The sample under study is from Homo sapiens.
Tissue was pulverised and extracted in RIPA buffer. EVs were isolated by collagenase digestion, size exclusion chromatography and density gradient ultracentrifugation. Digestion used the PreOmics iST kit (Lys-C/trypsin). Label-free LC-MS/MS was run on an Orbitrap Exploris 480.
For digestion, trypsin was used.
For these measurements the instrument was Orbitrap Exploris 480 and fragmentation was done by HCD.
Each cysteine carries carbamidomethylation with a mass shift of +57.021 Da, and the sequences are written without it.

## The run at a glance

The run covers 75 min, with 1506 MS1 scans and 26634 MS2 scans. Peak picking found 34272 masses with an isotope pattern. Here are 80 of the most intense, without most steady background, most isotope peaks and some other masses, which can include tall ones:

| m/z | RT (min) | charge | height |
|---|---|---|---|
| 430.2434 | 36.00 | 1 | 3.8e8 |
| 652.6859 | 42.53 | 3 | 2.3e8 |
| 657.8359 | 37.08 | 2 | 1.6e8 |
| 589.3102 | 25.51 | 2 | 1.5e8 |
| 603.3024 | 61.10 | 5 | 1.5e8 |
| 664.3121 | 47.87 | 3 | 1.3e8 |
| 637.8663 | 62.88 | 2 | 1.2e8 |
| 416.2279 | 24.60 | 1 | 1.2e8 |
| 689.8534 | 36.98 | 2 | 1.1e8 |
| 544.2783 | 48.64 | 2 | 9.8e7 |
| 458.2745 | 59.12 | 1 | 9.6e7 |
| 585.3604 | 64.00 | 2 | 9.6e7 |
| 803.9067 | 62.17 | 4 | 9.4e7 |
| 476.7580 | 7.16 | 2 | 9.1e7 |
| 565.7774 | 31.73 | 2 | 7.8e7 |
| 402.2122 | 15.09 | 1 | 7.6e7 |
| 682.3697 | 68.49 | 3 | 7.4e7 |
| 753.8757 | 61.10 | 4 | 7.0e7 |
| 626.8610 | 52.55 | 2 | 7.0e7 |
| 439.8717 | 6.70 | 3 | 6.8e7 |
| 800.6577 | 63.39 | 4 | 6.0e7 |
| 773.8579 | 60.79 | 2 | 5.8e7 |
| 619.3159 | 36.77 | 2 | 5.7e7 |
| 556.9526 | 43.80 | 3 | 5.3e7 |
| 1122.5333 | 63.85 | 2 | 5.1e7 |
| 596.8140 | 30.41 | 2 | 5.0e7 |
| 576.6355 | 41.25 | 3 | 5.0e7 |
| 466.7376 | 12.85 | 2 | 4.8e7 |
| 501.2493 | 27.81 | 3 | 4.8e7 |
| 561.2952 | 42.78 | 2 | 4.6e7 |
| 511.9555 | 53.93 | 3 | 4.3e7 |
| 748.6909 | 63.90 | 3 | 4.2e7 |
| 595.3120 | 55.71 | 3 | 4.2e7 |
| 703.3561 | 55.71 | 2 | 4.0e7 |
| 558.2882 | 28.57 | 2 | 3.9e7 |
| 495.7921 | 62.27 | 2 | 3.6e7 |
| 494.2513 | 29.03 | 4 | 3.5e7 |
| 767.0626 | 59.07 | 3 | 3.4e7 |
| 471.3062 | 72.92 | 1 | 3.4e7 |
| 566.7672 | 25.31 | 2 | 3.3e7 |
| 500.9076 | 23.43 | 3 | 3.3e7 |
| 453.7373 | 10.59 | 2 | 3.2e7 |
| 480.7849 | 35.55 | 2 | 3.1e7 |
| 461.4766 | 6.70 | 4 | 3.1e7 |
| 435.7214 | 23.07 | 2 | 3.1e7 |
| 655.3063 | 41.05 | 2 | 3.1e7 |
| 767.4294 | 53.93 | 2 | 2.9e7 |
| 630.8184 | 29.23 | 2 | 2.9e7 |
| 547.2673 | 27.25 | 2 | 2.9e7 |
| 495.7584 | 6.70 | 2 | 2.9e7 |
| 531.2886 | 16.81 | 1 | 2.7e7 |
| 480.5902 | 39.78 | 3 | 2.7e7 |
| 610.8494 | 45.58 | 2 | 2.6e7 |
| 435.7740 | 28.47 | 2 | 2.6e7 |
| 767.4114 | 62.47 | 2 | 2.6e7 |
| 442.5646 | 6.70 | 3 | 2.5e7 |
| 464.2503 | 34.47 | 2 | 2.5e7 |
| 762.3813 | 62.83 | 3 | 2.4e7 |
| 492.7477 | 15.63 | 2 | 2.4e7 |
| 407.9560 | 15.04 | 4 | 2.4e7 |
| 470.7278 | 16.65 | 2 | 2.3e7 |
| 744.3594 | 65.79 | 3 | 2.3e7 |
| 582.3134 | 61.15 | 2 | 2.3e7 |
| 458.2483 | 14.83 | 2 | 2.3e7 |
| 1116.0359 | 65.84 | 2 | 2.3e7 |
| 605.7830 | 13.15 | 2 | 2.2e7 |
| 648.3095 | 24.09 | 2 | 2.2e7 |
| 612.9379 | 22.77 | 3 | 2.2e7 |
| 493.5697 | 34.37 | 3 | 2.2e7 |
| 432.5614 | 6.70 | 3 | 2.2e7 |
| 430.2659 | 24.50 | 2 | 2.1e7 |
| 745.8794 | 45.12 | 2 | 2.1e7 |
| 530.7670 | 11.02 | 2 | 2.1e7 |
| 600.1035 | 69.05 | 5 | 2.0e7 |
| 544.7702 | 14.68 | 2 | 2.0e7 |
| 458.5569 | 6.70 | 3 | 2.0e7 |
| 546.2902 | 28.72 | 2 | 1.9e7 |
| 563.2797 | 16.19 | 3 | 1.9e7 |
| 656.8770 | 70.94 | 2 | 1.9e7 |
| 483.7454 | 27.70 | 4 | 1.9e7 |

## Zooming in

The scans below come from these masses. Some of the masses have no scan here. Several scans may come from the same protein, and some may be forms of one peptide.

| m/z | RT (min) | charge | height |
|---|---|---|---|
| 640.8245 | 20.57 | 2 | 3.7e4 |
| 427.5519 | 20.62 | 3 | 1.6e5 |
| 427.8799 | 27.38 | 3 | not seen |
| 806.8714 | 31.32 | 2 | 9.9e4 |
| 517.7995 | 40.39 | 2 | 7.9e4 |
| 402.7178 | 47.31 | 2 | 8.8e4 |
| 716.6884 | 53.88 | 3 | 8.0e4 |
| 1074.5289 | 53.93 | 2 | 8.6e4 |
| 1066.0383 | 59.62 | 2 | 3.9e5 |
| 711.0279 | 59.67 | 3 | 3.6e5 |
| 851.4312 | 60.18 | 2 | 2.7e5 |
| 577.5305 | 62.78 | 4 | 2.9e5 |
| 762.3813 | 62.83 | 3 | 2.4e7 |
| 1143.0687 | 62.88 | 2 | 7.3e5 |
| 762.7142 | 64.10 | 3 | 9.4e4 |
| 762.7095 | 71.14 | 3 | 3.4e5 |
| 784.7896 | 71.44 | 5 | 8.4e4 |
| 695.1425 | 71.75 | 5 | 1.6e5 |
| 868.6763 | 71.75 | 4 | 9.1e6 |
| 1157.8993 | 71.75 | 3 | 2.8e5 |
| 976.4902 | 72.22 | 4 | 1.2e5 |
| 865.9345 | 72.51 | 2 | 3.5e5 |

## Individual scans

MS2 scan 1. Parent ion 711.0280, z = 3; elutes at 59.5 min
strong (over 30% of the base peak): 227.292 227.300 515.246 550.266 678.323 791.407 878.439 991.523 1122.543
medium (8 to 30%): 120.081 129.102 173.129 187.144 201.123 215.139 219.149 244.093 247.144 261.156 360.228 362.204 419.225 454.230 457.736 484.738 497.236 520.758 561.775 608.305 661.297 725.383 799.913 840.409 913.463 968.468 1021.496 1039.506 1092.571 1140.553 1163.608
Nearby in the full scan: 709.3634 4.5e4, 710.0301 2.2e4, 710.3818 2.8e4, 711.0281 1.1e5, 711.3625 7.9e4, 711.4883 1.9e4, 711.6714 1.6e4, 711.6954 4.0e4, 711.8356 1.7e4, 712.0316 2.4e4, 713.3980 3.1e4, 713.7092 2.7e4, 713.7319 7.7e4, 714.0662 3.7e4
Fragment annotation:
261.156 → y2+
362.204 → y3+
419.225 → y4+
550.266 → y5+
678.323 → y6+
791.407 → y7+
878.439 → y8+
991.523 → y9+
1092.571 → y10+
1163.608 → y11+
515.246 → b5+
725.383 → b7+
840.409 → b8+
968.468 → b9+
1039.506 → b10+
1140.553 → b11+
129.102 → y1-H2O+
661.297 → y6-NH3+
799.913 → y15-H2O++
497.236 → b5-H2O+
1021.496 → b10-H2O+
1122.543 → b11-H2O+
173.129 → internal IS-CO
187.144 → internal TI-CO
201.123 → internal IS
215.139 → internal TI
244.093 → internal DQ
454.230 → internal DQPL
Plausible peptides:
1) LGTDQPLDQATISLQMGTNK: confident
Protein: Calponin-1 (CNN1, P51911)

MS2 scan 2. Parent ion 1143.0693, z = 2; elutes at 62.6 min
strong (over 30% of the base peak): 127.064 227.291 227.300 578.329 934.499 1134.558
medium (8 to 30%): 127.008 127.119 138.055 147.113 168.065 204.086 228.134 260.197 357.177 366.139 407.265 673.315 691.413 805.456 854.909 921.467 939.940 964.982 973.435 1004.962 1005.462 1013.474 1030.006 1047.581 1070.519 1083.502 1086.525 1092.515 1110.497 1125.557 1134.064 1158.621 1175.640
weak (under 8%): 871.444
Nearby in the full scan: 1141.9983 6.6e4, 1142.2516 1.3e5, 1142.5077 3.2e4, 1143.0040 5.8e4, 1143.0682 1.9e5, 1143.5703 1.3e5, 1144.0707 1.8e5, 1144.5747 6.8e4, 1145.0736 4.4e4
Fragment annotation:
147.113 → y1+
260.197 → y2+
407.265 → y3+
578.329 → y5+
691.413 → y6+
805.456 → y7+
934.499 → y8+
1047.581 → y9+
1175.640 → y10+
921.467 → y15++
964.982 → y16++
1086.525 → y18++
228.134 → b2+
357.177 → b3+
673.315 → b6+
973.435 → b8+
1110.497 → b9+
939.940 → b16++
1013.474 → b17++
1158.621 → y10-NH3+
1004.962 → b17-NH3++
1134.064 → precursor-H2O++
1134.558 → precursor-NH3++
1005.462 → b17-NH3++ iso1
Plausible peptides:
1) INESTQNWHQLENIGNFIK: confident
Protein: Calponin-1 (CNN1, P51911)

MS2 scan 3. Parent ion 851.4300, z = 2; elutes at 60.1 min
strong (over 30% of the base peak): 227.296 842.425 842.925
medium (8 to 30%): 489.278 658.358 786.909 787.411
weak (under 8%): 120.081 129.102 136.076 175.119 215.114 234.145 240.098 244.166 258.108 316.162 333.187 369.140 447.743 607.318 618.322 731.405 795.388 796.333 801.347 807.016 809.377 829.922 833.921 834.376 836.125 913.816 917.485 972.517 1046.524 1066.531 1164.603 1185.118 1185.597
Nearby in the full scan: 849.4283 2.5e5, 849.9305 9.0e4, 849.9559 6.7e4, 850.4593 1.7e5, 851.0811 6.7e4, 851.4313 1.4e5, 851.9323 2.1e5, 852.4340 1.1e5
Fragment annotation:
175.119 → y1+
333.187 → y3+
489.278 → y5+
618.322 → y6+
731.405 → y7+
917.485 → y8+
1046.524 → y9+
658.358 → y11++
786.909 → y13++
258.108 → b2+
215.114 → y2-NH3+
316.162 → y3-NH3+
1185.597 → y10-NH3+
240.098 → b2-H2O+
369.140 → b3-H2O+
1066.531 → b8-H2O+
842.425 → precursor-H2O++
842.925 → precursor-NH3++
787.411 → y13++ iso1
Plausible peptides:
1) EQELREWIEGVTGR: confident
Protein: Calponin-1 (CNN1, P51911)

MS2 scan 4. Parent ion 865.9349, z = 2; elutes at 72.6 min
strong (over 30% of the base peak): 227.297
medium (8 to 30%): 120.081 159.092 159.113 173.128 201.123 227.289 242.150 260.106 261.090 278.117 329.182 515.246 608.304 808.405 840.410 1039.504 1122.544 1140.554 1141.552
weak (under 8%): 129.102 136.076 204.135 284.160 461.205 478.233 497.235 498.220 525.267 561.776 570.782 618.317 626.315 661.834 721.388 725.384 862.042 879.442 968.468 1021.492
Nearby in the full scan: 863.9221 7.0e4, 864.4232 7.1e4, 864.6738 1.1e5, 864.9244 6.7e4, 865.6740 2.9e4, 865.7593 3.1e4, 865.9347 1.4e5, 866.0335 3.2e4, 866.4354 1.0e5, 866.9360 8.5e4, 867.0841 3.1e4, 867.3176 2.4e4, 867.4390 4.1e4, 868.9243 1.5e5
Compared with scan 1, the neutral mass is about 400.21 Da lighter. Recurring here: that scan's b5+, b7+, b8+, b9+, b10+ and b11+. Moved by the same mass: scan 1's y6+ to 278.117 (y2+ here), y8+ to 478.233 (y4+ here).
Fragment annotation:
278.117 → y2+
478.233 → y4+
515.246 → b5+
725.384 → b7+
840.410 → b8+
968.468 → b9+
1039.504 → b10+
1140.554 → b11+
260.106 → y2-H2O+
261.090 → y2-NH3+
461.205 → y4-NH3+
497.235 → b5-H2O+
498.220 → b5-NH3+
1021.492 → b10-H2O+
1122.544 → b11-H2O+
329.182 → internal SLQ
525.267 → internal PLDQA
626.315 → internal PLDQAT
1141.552 → b11+ iso1
Plausible peptides:
1) LGTDQPLDQATISLQM: confident
Protein: Calponin-1 (CNN1, P51911)

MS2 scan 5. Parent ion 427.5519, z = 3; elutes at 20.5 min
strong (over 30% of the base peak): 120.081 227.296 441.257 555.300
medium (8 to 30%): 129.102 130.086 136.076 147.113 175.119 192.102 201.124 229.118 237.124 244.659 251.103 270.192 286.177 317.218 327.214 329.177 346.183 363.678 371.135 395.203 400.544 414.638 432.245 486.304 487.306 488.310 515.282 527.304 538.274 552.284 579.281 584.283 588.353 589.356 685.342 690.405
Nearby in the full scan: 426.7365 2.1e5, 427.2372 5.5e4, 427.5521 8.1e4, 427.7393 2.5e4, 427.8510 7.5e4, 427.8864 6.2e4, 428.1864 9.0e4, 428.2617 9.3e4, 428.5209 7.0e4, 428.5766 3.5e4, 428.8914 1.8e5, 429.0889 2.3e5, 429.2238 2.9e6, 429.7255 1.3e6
Fragment annotation:
147.113 → y1+
317.218 → y3+
432.245 → y4+
579.281 → y5+
363.678 → y6++
270.192 → b2+
327.214 → b3+
441.257 → b4+
555.300 → b5+
129.102 → y1-H2O+
130.086 → y1-NH3+
515.282 → y5-CH4SO+
538.274 → b5-NH3+
685.342 → b6-NH3+
527.304 → a5+
120.081 → imm F
Plausible peptides:
1) RIGNNFM[Oxidation]DGLK: confident
Protein: Calponin-1 (CNN1, P51911)

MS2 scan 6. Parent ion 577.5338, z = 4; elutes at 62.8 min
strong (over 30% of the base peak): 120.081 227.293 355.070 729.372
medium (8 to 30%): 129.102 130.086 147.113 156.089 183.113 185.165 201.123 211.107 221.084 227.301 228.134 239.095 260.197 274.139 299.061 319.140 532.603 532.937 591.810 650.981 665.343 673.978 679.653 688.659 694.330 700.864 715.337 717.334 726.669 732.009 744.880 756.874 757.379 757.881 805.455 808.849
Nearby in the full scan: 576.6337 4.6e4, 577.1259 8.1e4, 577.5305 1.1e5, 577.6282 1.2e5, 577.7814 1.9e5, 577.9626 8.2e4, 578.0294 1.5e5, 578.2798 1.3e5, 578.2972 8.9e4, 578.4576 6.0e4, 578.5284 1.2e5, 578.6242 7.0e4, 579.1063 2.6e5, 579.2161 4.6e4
Fragment annotation:
147.113 → y1+
260.197 → y2+
805.455 → y7+
732.009 → y18+++
228.134 → b2+
808.849 → b13++
129.102 → y1-H2O+
130.086 → y1-NH3+
211.107 → b2-NH3+
319.140 → internal GNF
120.081 → imm F
Plausible peptides:
1) INESTQNWHQLENIGNFIK + a sodium ion in place of a proton (+21.982 Da) (site open): possible
Protein: Calponin-1 (CNN1, P51911), if the peptide is right

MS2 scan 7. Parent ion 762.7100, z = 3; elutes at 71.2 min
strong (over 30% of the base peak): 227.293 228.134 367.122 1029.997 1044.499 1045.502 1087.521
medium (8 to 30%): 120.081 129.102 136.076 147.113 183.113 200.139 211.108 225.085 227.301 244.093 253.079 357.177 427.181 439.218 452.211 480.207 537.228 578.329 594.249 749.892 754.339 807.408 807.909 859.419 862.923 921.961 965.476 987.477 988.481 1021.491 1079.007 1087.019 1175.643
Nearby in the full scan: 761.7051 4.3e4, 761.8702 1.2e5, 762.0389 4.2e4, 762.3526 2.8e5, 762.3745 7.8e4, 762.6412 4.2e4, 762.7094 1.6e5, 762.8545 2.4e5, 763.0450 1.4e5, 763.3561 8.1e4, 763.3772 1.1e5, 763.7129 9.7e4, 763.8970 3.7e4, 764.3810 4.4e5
Relative to scan 2, this peptide measures about 0.98 Da heavier. Recurring here: that scan's b2+, b3+, y1+, y5+ and y10+. Moved by the same mass, divided by the ion's charge: that scan's y15++ to 921.961, y16++ to 965.476, y18++ to 1087.019.
Fragment annotation:
147.113 → y1+
578.329 → y5+
1175.643 → y10+
749.892 → y12++
807.408 → y13++
921.961 → y15++
965.476 → y16++
1029.997 → y17++
1087.019 → y18++
228.134 → b2+
357.177 → b3+
129.102 → y1-H2O+
862.923 → y14-NH3++
1021.491 → y17-NH3++
211.108 → b2-NH3+
427.181 → b4-NH3+
200.139 → a2+
120.081 → imm F
807.909 → y13++ iso1
1087.521 → y18++ iso1
Plausible peptides:
1) INESTQN[Deamidated]WHQLENIGNFIK: probable
Protein: Calponin-1 (CNN1, P51911)

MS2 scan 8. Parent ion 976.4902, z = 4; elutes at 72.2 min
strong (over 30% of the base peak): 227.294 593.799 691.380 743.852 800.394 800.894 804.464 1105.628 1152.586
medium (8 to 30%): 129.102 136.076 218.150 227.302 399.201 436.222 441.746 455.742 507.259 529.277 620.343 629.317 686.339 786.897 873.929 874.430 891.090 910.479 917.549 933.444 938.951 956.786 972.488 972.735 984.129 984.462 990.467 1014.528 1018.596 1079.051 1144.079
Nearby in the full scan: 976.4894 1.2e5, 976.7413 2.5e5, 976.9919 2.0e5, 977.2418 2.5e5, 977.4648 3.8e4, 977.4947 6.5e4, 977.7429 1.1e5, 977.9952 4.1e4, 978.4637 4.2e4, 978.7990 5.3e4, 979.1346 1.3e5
Fragment annotation:
218.150 → y2+
436.222 → y4+
507.259 → y5+
620.343 → y6+
691.380 → y7+
804.464 → y8+
917.549 → y9+
1018.596 → y10+
1105.628 → y11+
1014.528 → y19++
1079.051 → y20++
1152.586 → y21++
399.201 → b7++
910.479 → b8+
455.742 → b8++
529.277 → b9++
593.799 → b10++
629.317 → b11++
686.339 → b12++
743.852 → b13++
800.394 → b14++
873.929 → b15++
933.444 → b24+++
129.102 → y1-H2O+
1144.079 → y21-NH3++
136.076 → imm Y
800.894 → b14++ iso1
874.430 → b15++ iso1
Plausible peptides:
1) YGVKPHDIFEANDLFENTNHTQVQSTLLALASMAK: confident
Protein: Calponin-1 (CNN1, P51911)

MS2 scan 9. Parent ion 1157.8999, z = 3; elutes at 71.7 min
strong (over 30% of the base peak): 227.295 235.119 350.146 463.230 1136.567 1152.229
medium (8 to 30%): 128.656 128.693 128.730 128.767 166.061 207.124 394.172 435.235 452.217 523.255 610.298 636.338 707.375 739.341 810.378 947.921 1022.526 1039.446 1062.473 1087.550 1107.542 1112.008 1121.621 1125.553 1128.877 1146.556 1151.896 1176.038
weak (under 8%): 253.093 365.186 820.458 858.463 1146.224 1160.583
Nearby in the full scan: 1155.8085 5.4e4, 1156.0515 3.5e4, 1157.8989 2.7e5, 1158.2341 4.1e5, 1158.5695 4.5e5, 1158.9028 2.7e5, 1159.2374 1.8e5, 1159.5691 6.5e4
Fragment annotation:
365.186 → y3+
452.217 → y4+
523.255 → y5+
636.338 → y6+
707.375 → y7+
820.458 → y8+
1121.621 → y11+
1022.526 → y19++
1160.583 → y21++
1125.553 → y30+++
235.119 → b2+
350.146 → b3+
463.230 → b4+
610.298 → b5+
739.341 → b6+
810.378 → b7+
1039.446 → b9+
947.921 → b16++
1062.473 → b18++
1112.008 → b19++
1176.038 → b20++
207.124 → a2+
435.235 → a4+
1136.567 → precursor-CH4SO+++
1151.896 → precursor-H2O+++
1152.229 → precursor-NH3+++
253.093 → internal HD
Plausible peptides:
1) PHDIFEANDLFENTNHTQVQSTLLALASM[Oxidation]AK: confident
Protein: Calponin-1 (CNN1, P51911)

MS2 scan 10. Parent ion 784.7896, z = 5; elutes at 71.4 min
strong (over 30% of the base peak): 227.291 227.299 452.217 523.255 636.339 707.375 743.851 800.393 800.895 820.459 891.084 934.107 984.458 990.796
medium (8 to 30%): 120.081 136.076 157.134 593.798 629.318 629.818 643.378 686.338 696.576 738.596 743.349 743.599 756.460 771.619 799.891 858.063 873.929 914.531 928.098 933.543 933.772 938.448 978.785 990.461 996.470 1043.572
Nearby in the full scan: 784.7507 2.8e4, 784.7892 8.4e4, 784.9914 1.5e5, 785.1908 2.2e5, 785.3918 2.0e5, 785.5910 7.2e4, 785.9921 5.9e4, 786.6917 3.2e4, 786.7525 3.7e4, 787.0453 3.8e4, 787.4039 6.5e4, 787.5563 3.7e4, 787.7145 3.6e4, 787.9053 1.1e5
Fragment annotation:
452.217 → y4+
523.255 → y5+
636.339 → y6+
707.375 → y7+
820.459 → y8+
933.543 → y9+
593.798 → b10++
629.318 → b11++
686.338 → b12++
743.851 → b13++
800.393 → b14++
873.929 → b15++
938.448 → b16++
858.063 → b22+++
891.084 → b23+++
933.772 → b24+++
996.470 → b26+++
643.378 → y7-CH4SO+
756.460 → y8-CH4SO+
120.081 → imm F
136.076 → imm Y
629.818 → b11++ iso1
800.895 → b14++ iso1
934.107 → b24+++ iso1
Plausible peptides:
1) YGVKPHDIFEANDLFENTN[Deamidated]HTQVQSTLLALASM[Oxidation]AK: unlikely
2) YGVKPHDIFEANDLFEN[Deamidated]TNHTQVQSTLLALASM[Oxidation]AK: unlikely
3) YGVKPHDIFEANDLFENTNHTQ[Deamidated]VQSTLLALASM[Oxidation]AK: unlikely
4) YGVKPHDIFEANDLFENTNHTQVQ[Deamidated]STLLALASM[Oxidation]AK: unlikely
Same sequence; the site is what is uncertain.
Protein: Calponin-1 (CNN1, P51911)

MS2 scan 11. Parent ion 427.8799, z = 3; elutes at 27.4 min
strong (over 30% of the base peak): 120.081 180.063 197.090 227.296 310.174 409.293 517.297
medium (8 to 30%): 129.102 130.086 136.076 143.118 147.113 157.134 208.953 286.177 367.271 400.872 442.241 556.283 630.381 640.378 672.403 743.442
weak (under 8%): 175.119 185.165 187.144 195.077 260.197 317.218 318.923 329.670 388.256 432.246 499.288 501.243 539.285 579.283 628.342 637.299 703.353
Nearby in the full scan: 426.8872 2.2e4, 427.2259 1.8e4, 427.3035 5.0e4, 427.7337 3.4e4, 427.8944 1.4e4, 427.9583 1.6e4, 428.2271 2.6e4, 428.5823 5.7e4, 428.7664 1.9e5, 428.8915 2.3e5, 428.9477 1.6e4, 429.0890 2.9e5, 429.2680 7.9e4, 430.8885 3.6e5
Compared with scan 5, this peptide measures about 0.98 Da heavier. Recurring here: scan 5's y1+, y3+, y4+ and y5+. Shifted by that mass: that scan's b4+ to 442.241, b5+ to 556.283.
Fragment annotation:
147.113 → y1+
260.197 → y2+
317.218 → y3+
432.246 → y4+
579.283 → y5+
442.241 → b4+
556.283 → b5+
703.353 → b6+
129.102 → y1-H2O+
130.086 → y1-NH3+
120.081 → imm F
Plausible peptides:
1) RIGN[Deamidated]NFM[Oxidation]DGLK: probable
2) RIGNN[Deamidated]FM[Oxidation]DGLK: unlikely
Same sequence; the site is what is uncertain.
Protein: Calponin-1 (CNN1, P51911)

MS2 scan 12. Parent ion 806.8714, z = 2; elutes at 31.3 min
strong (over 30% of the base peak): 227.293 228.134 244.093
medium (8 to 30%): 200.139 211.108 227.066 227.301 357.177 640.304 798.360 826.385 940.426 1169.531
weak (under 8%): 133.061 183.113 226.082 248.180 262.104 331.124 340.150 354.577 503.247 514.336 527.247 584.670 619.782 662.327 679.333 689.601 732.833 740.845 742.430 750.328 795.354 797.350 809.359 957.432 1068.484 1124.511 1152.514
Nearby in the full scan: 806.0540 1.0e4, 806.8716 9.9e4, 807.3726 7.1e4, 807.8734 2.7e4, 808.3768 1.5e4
Compared with scan 2, this peptide measures about 672.40 Da lighter. The peaks in common include that scan's b2+ and b3+. Shifted by that mass, divided by the ion's charge: that scan's y7+ to 133.061 (y1+ here), y8+ to 262.104 (y2+ here), y10+ to 503.247 (y4+ here), y18++ to 750.328 (y12++ here).
Fragment annotation:
133.061 → y1+
262.104 → y2+
503.247 → y4+
640.304 → y5+
826.385 → y6+
940.426 → y7+
1068.484 → y8+
1169.531 → y9+
750.328 → y12++
228.134 → b2+
357.177 → b3+
619.782 → b10++
740.845 → b12++
244.093 → y2-H2O+
809.359 → y6-NH3+
1152.514 → y9-NH3+
211.108 → b2-NH3+
340.150 → b3-NH3+
527.247 → b5-H2O+
200.139 → a2+
798.360 → precursor-NH3++
331.124 → internal NES
Plausible peptides:
1) INESTQNWHQLEN: confident
Protein: Calponin-1 (CNN1, P51911)

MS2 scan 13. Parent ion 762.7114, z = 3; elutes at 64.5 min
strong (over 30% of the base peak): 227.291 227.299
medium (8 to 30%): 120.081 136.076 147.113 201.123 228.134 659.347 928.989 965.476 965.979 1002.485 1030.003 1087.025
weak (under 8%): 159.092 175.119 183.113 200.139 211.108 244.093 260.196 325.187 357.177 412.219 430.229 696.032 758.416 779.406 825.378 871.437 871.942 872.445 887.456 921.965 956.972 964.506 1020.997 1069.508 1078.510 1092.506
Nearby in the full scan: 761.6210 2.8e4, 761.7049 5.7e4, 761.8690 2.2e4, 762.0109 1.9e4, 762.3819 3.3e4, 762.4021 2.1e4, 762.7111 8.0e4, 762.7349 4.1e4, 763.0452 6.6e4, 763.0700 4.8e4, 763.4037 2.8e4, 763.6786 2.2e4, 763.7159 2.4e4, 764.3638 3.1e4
Fragment annotation:
147.113 → y1+
260.196 → y2+
871.437 → y14++
921.965 → y15++
965.476 → y16++
1030.003 → y17++
1087.025 → y18++
228.134 → b2+
357.177 → b3+
956.972 → y16-NH3++
1020.997 → y17-H2O++
1078.510 → y18-NH3++
211.108 → b2-NH3+
200.139 → a2+
120.081 → imm F
159.092 → imm W
871.942 → y14++ iso1
872.445 → y14++ iso2
965.979 → y16++ iso1
Plausible peptides:
1) INESTQNWHQLEN[Deamidated]IGNFIK: unlikely
2) INESTQN[Deamidated]WHQLENIGNFIK: unlikely
3) INESTQNWHQLENIGN[Deamidated]FIK: unlikely
4) INESTQNWHQ[Deamidated]LENIGNFIK: unlikely
Same sequence; the site is what is uncertain.
Protein: Calponin-1 (CNN1, P51911), if the peptide is right

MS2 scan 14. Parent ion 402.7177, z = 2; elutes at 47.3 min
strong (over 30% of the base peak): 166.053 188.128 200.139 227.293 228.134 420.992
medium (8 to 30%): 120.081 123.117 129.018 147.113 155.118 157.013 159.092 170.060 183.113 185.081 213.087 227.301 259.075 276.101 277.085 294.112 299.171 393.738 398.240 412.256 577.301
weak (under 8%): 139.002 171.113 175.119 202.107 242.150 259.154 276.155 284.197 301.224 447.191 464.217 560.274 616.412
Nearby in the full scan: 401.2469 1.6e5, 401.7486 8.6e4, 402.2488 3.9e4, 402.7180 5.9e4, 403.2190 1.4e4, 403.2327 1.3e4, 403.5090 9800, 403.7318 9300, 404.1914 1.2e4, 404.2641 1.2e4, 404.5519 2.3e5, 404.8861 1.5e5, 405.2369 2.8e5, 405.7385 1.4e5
Fragment annotation:
166.053 → y1+
294.112 → y2+
464.217 → y4+
577.301 → y5+
228.134 → b2+
398.240 → b4+
276.101 → y2-H2O+
277.085 → y2-NH3+
447.191 → y4-NH3+
560.274 → y5-NH3+
200.139 → a2+
284.197 → internal IIG
299.171 → internal GLQ
412.256 → internal IGLQ
Plausible peptides:
1) NIIGLQM[Oxidation]: confident
Protein: Calponin-1 (CNN1, P51911)

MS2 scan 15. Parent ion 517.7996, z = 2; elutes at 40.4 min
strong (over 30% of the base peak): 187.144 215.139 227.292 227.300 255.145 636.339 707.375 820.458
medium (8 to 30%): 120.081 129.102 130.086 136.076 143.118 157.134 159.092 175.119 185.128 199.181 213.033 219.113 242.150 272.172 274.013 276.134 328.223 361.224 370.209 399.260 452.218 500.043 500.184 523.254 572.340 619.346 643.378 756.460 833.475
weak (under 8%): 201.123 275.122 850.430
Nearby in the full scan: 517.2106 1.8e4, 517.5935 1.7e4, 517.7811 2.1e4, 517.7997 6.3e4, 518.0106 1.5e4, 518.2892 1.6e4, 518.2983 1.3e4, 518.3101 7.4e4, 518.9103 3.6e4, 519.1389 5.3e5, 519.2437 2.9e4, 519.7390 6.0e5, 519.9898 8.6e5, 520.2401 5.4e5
Relative to scan 9, this peptide measures about 2437.09 Da lighter. The peaks in common include that scan's y4+, y5+, y6+, y7+ and y8+.
Fragment annotation:
452.218 → y4+
523.254 → y5+
636.339 → y6+
707.375 → y7+
820.458 → y8+
215.139 → b2+
328.223 → b3+
399.260 → b4+
129.102 → y1-H2O+
130.086 → y1-NH3+
201.123 → y2-NH3+
572.340 → y6-CH4SO+
643.378 → y7-CH4SO+
756.460 → y8-CH4SO+
187.144 → a2+
157.134 → internal LA-CO
185.128 → internal LA
Plausible peptides:
1) TLLALASM[Oxidation]AK: confident
Protein: Calponin-1 (CNN1, P51911)

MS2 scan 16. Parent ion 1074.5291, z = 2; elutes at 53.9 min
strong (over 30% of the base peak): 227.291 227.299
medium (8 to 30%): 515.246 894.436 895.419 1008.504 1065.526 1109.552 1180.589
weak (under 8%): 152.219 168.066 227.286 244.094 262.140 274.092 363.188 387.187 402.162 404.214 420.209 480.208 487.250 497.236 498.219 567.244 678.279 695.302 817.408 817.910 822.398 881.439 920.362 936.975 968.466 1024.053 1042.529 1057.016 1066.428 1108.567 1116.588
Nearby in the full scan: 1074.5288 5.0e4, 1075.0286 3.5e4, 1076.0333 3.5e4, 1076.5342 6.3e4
Compared with scan 1, this peptide measures about 16.98 Da heavier. Recurring here: scan 1's b5+ and b9+. Shifted by that mass: that scan's y5+ to 567.244, y6+ to 695.302, y8+ to 895.419, y9+ to 1008.504, y10+ to 1109.552.
Fragment annotation:
262.140 → y2+
363.188 → y3+
420.209 → y4+
567.244 → y5+
695.302 → y6+
895.419 → y8+
1008.504 → y9+
1109.552 → y10+
1180.589 → y11+
817.408 → y15++
881.439 → y16++
387.187 → b4+
515.246 → b5+
968.466 → b9+
678.279 → y6-NH3+
1116.588 → y11-CH4SO+
497.236 → b5-H2O+
498.219 → b5-NH3+
822.398 → b8-H2O+
487.250 → a5+
1042.529 → precursor-CH4SO++
1065.526 → precursor-H2O++
402.162 → internal GTDQ
817.910 → y15++ iso1
Plausible peptides:
1) LGTDQPLDQATISLQM[Oxidation]GTN[Deamidated]K: confident
Protein: Calponin-1 (CNN1, P51911)

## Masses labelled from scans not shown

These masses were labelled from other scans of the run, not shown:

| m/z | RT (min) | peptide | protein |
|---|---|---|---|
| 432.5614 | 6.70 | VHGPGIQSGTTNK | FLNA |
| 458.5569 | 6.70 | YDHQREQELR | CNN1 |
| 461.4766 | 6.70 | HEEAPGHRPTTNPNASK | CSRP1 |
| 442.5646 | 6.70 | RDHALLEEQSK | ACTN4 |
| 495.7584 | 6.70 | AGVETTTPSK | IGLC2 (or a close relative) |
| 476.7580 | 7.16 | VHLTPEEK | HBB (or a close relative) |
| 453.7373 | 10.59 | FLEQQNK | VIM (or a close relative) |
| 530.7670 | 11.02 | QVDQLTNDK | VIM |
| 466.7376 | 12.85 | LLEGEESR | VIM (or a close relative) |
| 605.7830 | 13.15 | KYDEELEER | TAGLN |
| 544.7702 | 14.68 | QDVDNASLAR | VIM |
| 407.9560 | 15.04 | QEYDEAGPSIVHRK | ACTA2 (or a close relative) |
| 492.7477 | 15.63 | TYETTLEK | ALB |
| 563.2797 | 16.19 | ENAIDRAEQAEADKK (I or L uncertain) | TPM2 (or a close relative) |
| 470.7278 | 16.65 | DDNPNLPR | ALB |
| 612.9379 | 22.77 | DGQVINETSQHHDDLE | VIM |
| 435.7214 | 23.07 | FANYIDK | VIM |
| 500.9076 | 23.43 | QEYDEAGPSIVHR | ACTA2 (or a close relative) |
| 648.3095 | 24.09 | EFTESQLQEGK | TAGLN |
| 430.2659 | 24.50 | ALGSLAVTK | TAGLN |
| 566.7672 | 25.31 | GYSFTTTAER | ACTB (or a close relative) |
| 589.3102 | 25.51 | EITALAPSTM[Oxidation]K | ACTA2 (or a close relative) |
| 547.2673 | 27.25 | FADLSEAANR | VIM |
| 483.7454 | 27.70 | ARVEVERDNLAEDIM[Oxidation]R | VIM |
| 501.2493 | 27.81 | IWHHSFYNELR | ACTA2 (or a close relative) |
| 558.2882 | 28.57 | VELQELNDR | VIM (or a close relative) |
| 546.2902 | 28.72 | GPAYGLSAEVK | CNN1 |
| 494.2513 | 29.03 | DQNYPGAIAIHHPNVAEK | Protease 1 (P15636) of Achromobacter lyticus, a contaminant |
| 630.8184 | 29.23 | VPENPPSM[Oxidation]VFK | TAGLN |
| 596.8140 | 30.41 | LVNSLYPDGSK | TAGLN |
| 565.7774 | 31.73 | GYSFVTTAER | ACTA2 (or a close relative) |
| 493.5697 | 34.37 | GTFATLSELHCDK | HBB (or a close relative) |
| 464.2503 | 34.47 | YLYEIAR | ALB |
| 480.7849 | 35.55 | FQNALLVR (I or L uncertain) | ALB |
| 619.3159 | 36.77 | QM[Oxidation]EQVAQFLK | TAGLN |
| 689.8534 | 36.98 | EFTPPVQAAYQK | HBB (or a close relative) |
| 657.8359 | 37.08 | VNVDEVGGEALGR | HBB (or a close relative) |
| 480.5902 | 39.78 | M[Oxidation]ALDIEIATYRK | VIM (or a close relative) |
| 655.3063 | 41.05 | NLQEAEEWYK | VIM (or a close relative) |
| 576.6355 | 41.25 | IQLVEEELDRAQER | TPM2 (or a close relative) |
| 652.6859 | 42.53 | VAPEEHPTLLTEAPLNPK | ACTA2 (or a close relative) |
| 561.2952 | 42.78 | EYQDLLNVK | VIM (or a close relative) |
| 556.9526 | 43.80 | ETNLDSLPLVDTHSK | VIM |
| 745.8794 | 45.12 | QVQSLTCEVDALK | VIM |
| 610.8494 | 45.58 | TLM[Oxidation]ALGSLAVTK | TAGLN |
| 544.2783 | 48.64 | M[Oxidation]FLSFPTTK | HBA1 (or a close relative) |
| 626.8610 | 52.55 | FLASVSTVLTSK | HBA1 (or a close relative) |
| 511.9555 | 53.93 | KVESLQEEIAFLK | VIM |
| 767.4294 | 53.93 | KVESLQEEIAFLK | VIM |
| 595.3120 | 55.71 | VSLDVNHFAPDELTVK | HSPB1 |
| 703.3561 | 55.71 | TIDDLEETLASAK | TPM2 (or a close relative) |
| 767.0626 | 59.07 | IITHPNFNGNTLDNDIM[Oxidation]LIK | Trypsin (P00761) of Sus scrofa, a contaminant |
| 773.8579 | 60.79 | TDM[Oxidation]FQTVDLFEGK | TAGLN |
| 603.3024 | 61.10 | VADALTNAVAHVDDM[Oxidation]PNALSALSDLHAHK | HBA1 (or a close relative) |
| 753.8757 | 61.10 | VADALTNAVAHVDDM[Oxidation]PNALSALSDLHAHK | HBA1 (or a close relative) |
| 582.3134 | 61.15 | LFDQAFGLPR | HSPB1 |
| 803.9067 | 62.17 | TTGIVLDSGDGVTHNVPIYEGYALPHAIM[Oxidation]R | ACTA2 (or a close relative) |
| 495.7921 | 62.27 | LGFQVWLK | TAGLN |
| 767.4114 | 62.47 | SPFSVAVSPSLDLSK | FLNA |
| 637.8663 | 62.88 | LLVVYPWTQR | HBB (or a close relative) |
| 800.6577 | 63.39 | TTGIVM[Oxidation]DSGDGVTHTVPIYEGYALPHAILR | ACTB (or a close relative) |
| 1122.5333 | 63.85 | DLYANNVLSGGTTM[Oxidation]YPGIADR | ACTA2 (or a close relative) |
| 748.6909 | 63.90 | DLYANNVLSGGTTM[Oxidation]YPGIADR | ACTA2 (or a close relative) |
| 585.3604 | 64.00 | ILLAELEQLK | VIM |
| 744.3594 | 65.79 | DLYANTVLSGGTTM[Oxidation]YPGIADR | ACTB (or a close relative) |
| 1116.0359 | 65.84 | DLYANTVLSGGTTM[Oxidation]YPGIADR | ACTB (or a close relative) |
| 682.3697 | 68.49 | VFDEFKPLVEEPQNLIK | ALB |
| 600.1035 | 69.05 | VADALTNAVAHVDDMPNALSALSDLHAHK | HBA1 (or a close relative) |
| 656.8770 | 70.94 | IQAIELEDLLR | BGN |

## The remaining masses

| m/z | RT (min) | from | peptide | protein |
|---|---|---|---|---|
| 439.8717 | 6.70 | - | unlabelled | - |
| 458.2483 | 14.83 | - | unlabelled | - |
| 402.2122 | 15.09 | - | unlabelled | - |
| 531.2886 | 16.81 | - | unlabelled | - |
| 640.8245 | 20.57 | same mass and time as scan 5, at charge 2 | RIGNNFM[Oxidation]DGLK | CNN1 |
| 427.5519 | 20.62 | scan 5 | RIGNNFM[Oxidation]DGLK | CNN1 |
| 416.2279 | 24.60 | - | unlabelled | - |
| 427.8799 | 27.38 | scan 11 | RIGN[Deamidated]NFM[Oxidation]DGLK (site uncertain) | CNN1 |
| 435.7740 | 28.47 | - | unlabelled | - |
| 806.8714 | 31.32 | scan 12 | INESTQNWHQLEN | CNN1 |
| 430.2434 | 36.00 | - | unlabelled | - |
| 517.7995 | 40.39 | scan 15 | TLLALASM[Oxidation]AK | CNN1 |
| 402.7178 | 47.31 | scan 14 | NIIGLQM[Oxidation] | CNN1 |
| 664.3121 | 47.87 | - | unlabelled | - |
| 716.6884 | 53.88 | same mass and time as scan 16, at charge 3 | LGTDQPLDQATISLQM[Oxidation]GTN[Deamidated]K | CNN1 |
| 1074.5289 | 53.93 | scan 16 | LGTDQPLDQATISLQM[Oxidation]GTN[Deamidated]K | CNN1 |
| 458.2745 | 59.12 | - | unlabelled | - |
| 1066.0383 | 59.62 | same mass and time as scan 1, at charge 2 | LGTDQPLDQATISLQMGTNK | CNN1 |
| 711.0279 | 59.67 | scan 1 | LGTDQPLDQATISLQMGTNK | CNN1 |
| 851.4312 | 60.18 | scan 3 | EQELREWIEGVTGR | CNN1 |
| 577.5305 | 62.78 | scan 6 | INESTQNWHQLENIGNFIK with a sodium ion in place of a proton (+21.982 Da) (unlocalised) (only a guess) | CNN1, if the peptide is right |
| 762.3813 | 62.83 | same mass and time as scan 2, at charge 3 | INESTQNWHQLENIGNFIK | CNN1 |
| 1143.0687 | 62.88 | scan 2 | INESTQNWHQLENIGNFIK | CNN1 |
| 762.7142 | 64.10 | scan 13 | INESTQNWHQLEN[Deamidated]IGNFIK (only a guess) | CNN1, if the peptide is right |
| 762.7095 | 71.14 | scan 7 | INESTQN[Deamidated]WHQLENIGNFIK | CNN1 |
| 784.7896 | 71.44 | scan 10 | YGVKPHDIFEANDLFENTN[Deamidated]HTQVQSTLLALASM[Oxidation]AK (site uncertain) | CNN1 |
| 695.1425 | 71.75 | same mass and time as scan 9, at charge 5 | PHDIFEANDLFENTNHTQVQSTLLALASM[Oxidation]AK | CNN1 |
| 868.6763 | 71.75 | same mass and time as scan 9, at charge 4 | PHDIFEANDLFENTNHTQVQSTLLALASM[Oxidation]AK | CNN1 |
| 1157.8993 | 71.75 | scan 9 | PHDIFEANDLFENTNHTQVQSTLLALASM[Oxidation]AK | CNN1 |
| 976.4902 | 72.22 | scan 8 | YGVKPHDIFEANDLFENTNHTQVQSTLLALASMAK | CNN1 |
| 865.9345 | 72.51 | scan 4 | LGTDQPLDQATISLQM | CNN1 |
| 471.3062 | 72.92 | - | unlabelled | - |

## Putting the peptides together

- Scans 1, 2, 3, 4, 5, 7, 8, 9, 10, 11, 12, 14, 15 and 16: 10 peptides of Calponin-1 (CNN1, P51911). These scans cover residues 31-55, 75-93, 98-132, 162-168 and 193-212 of its 297 residues. Scans 6 and 13 may belong here too.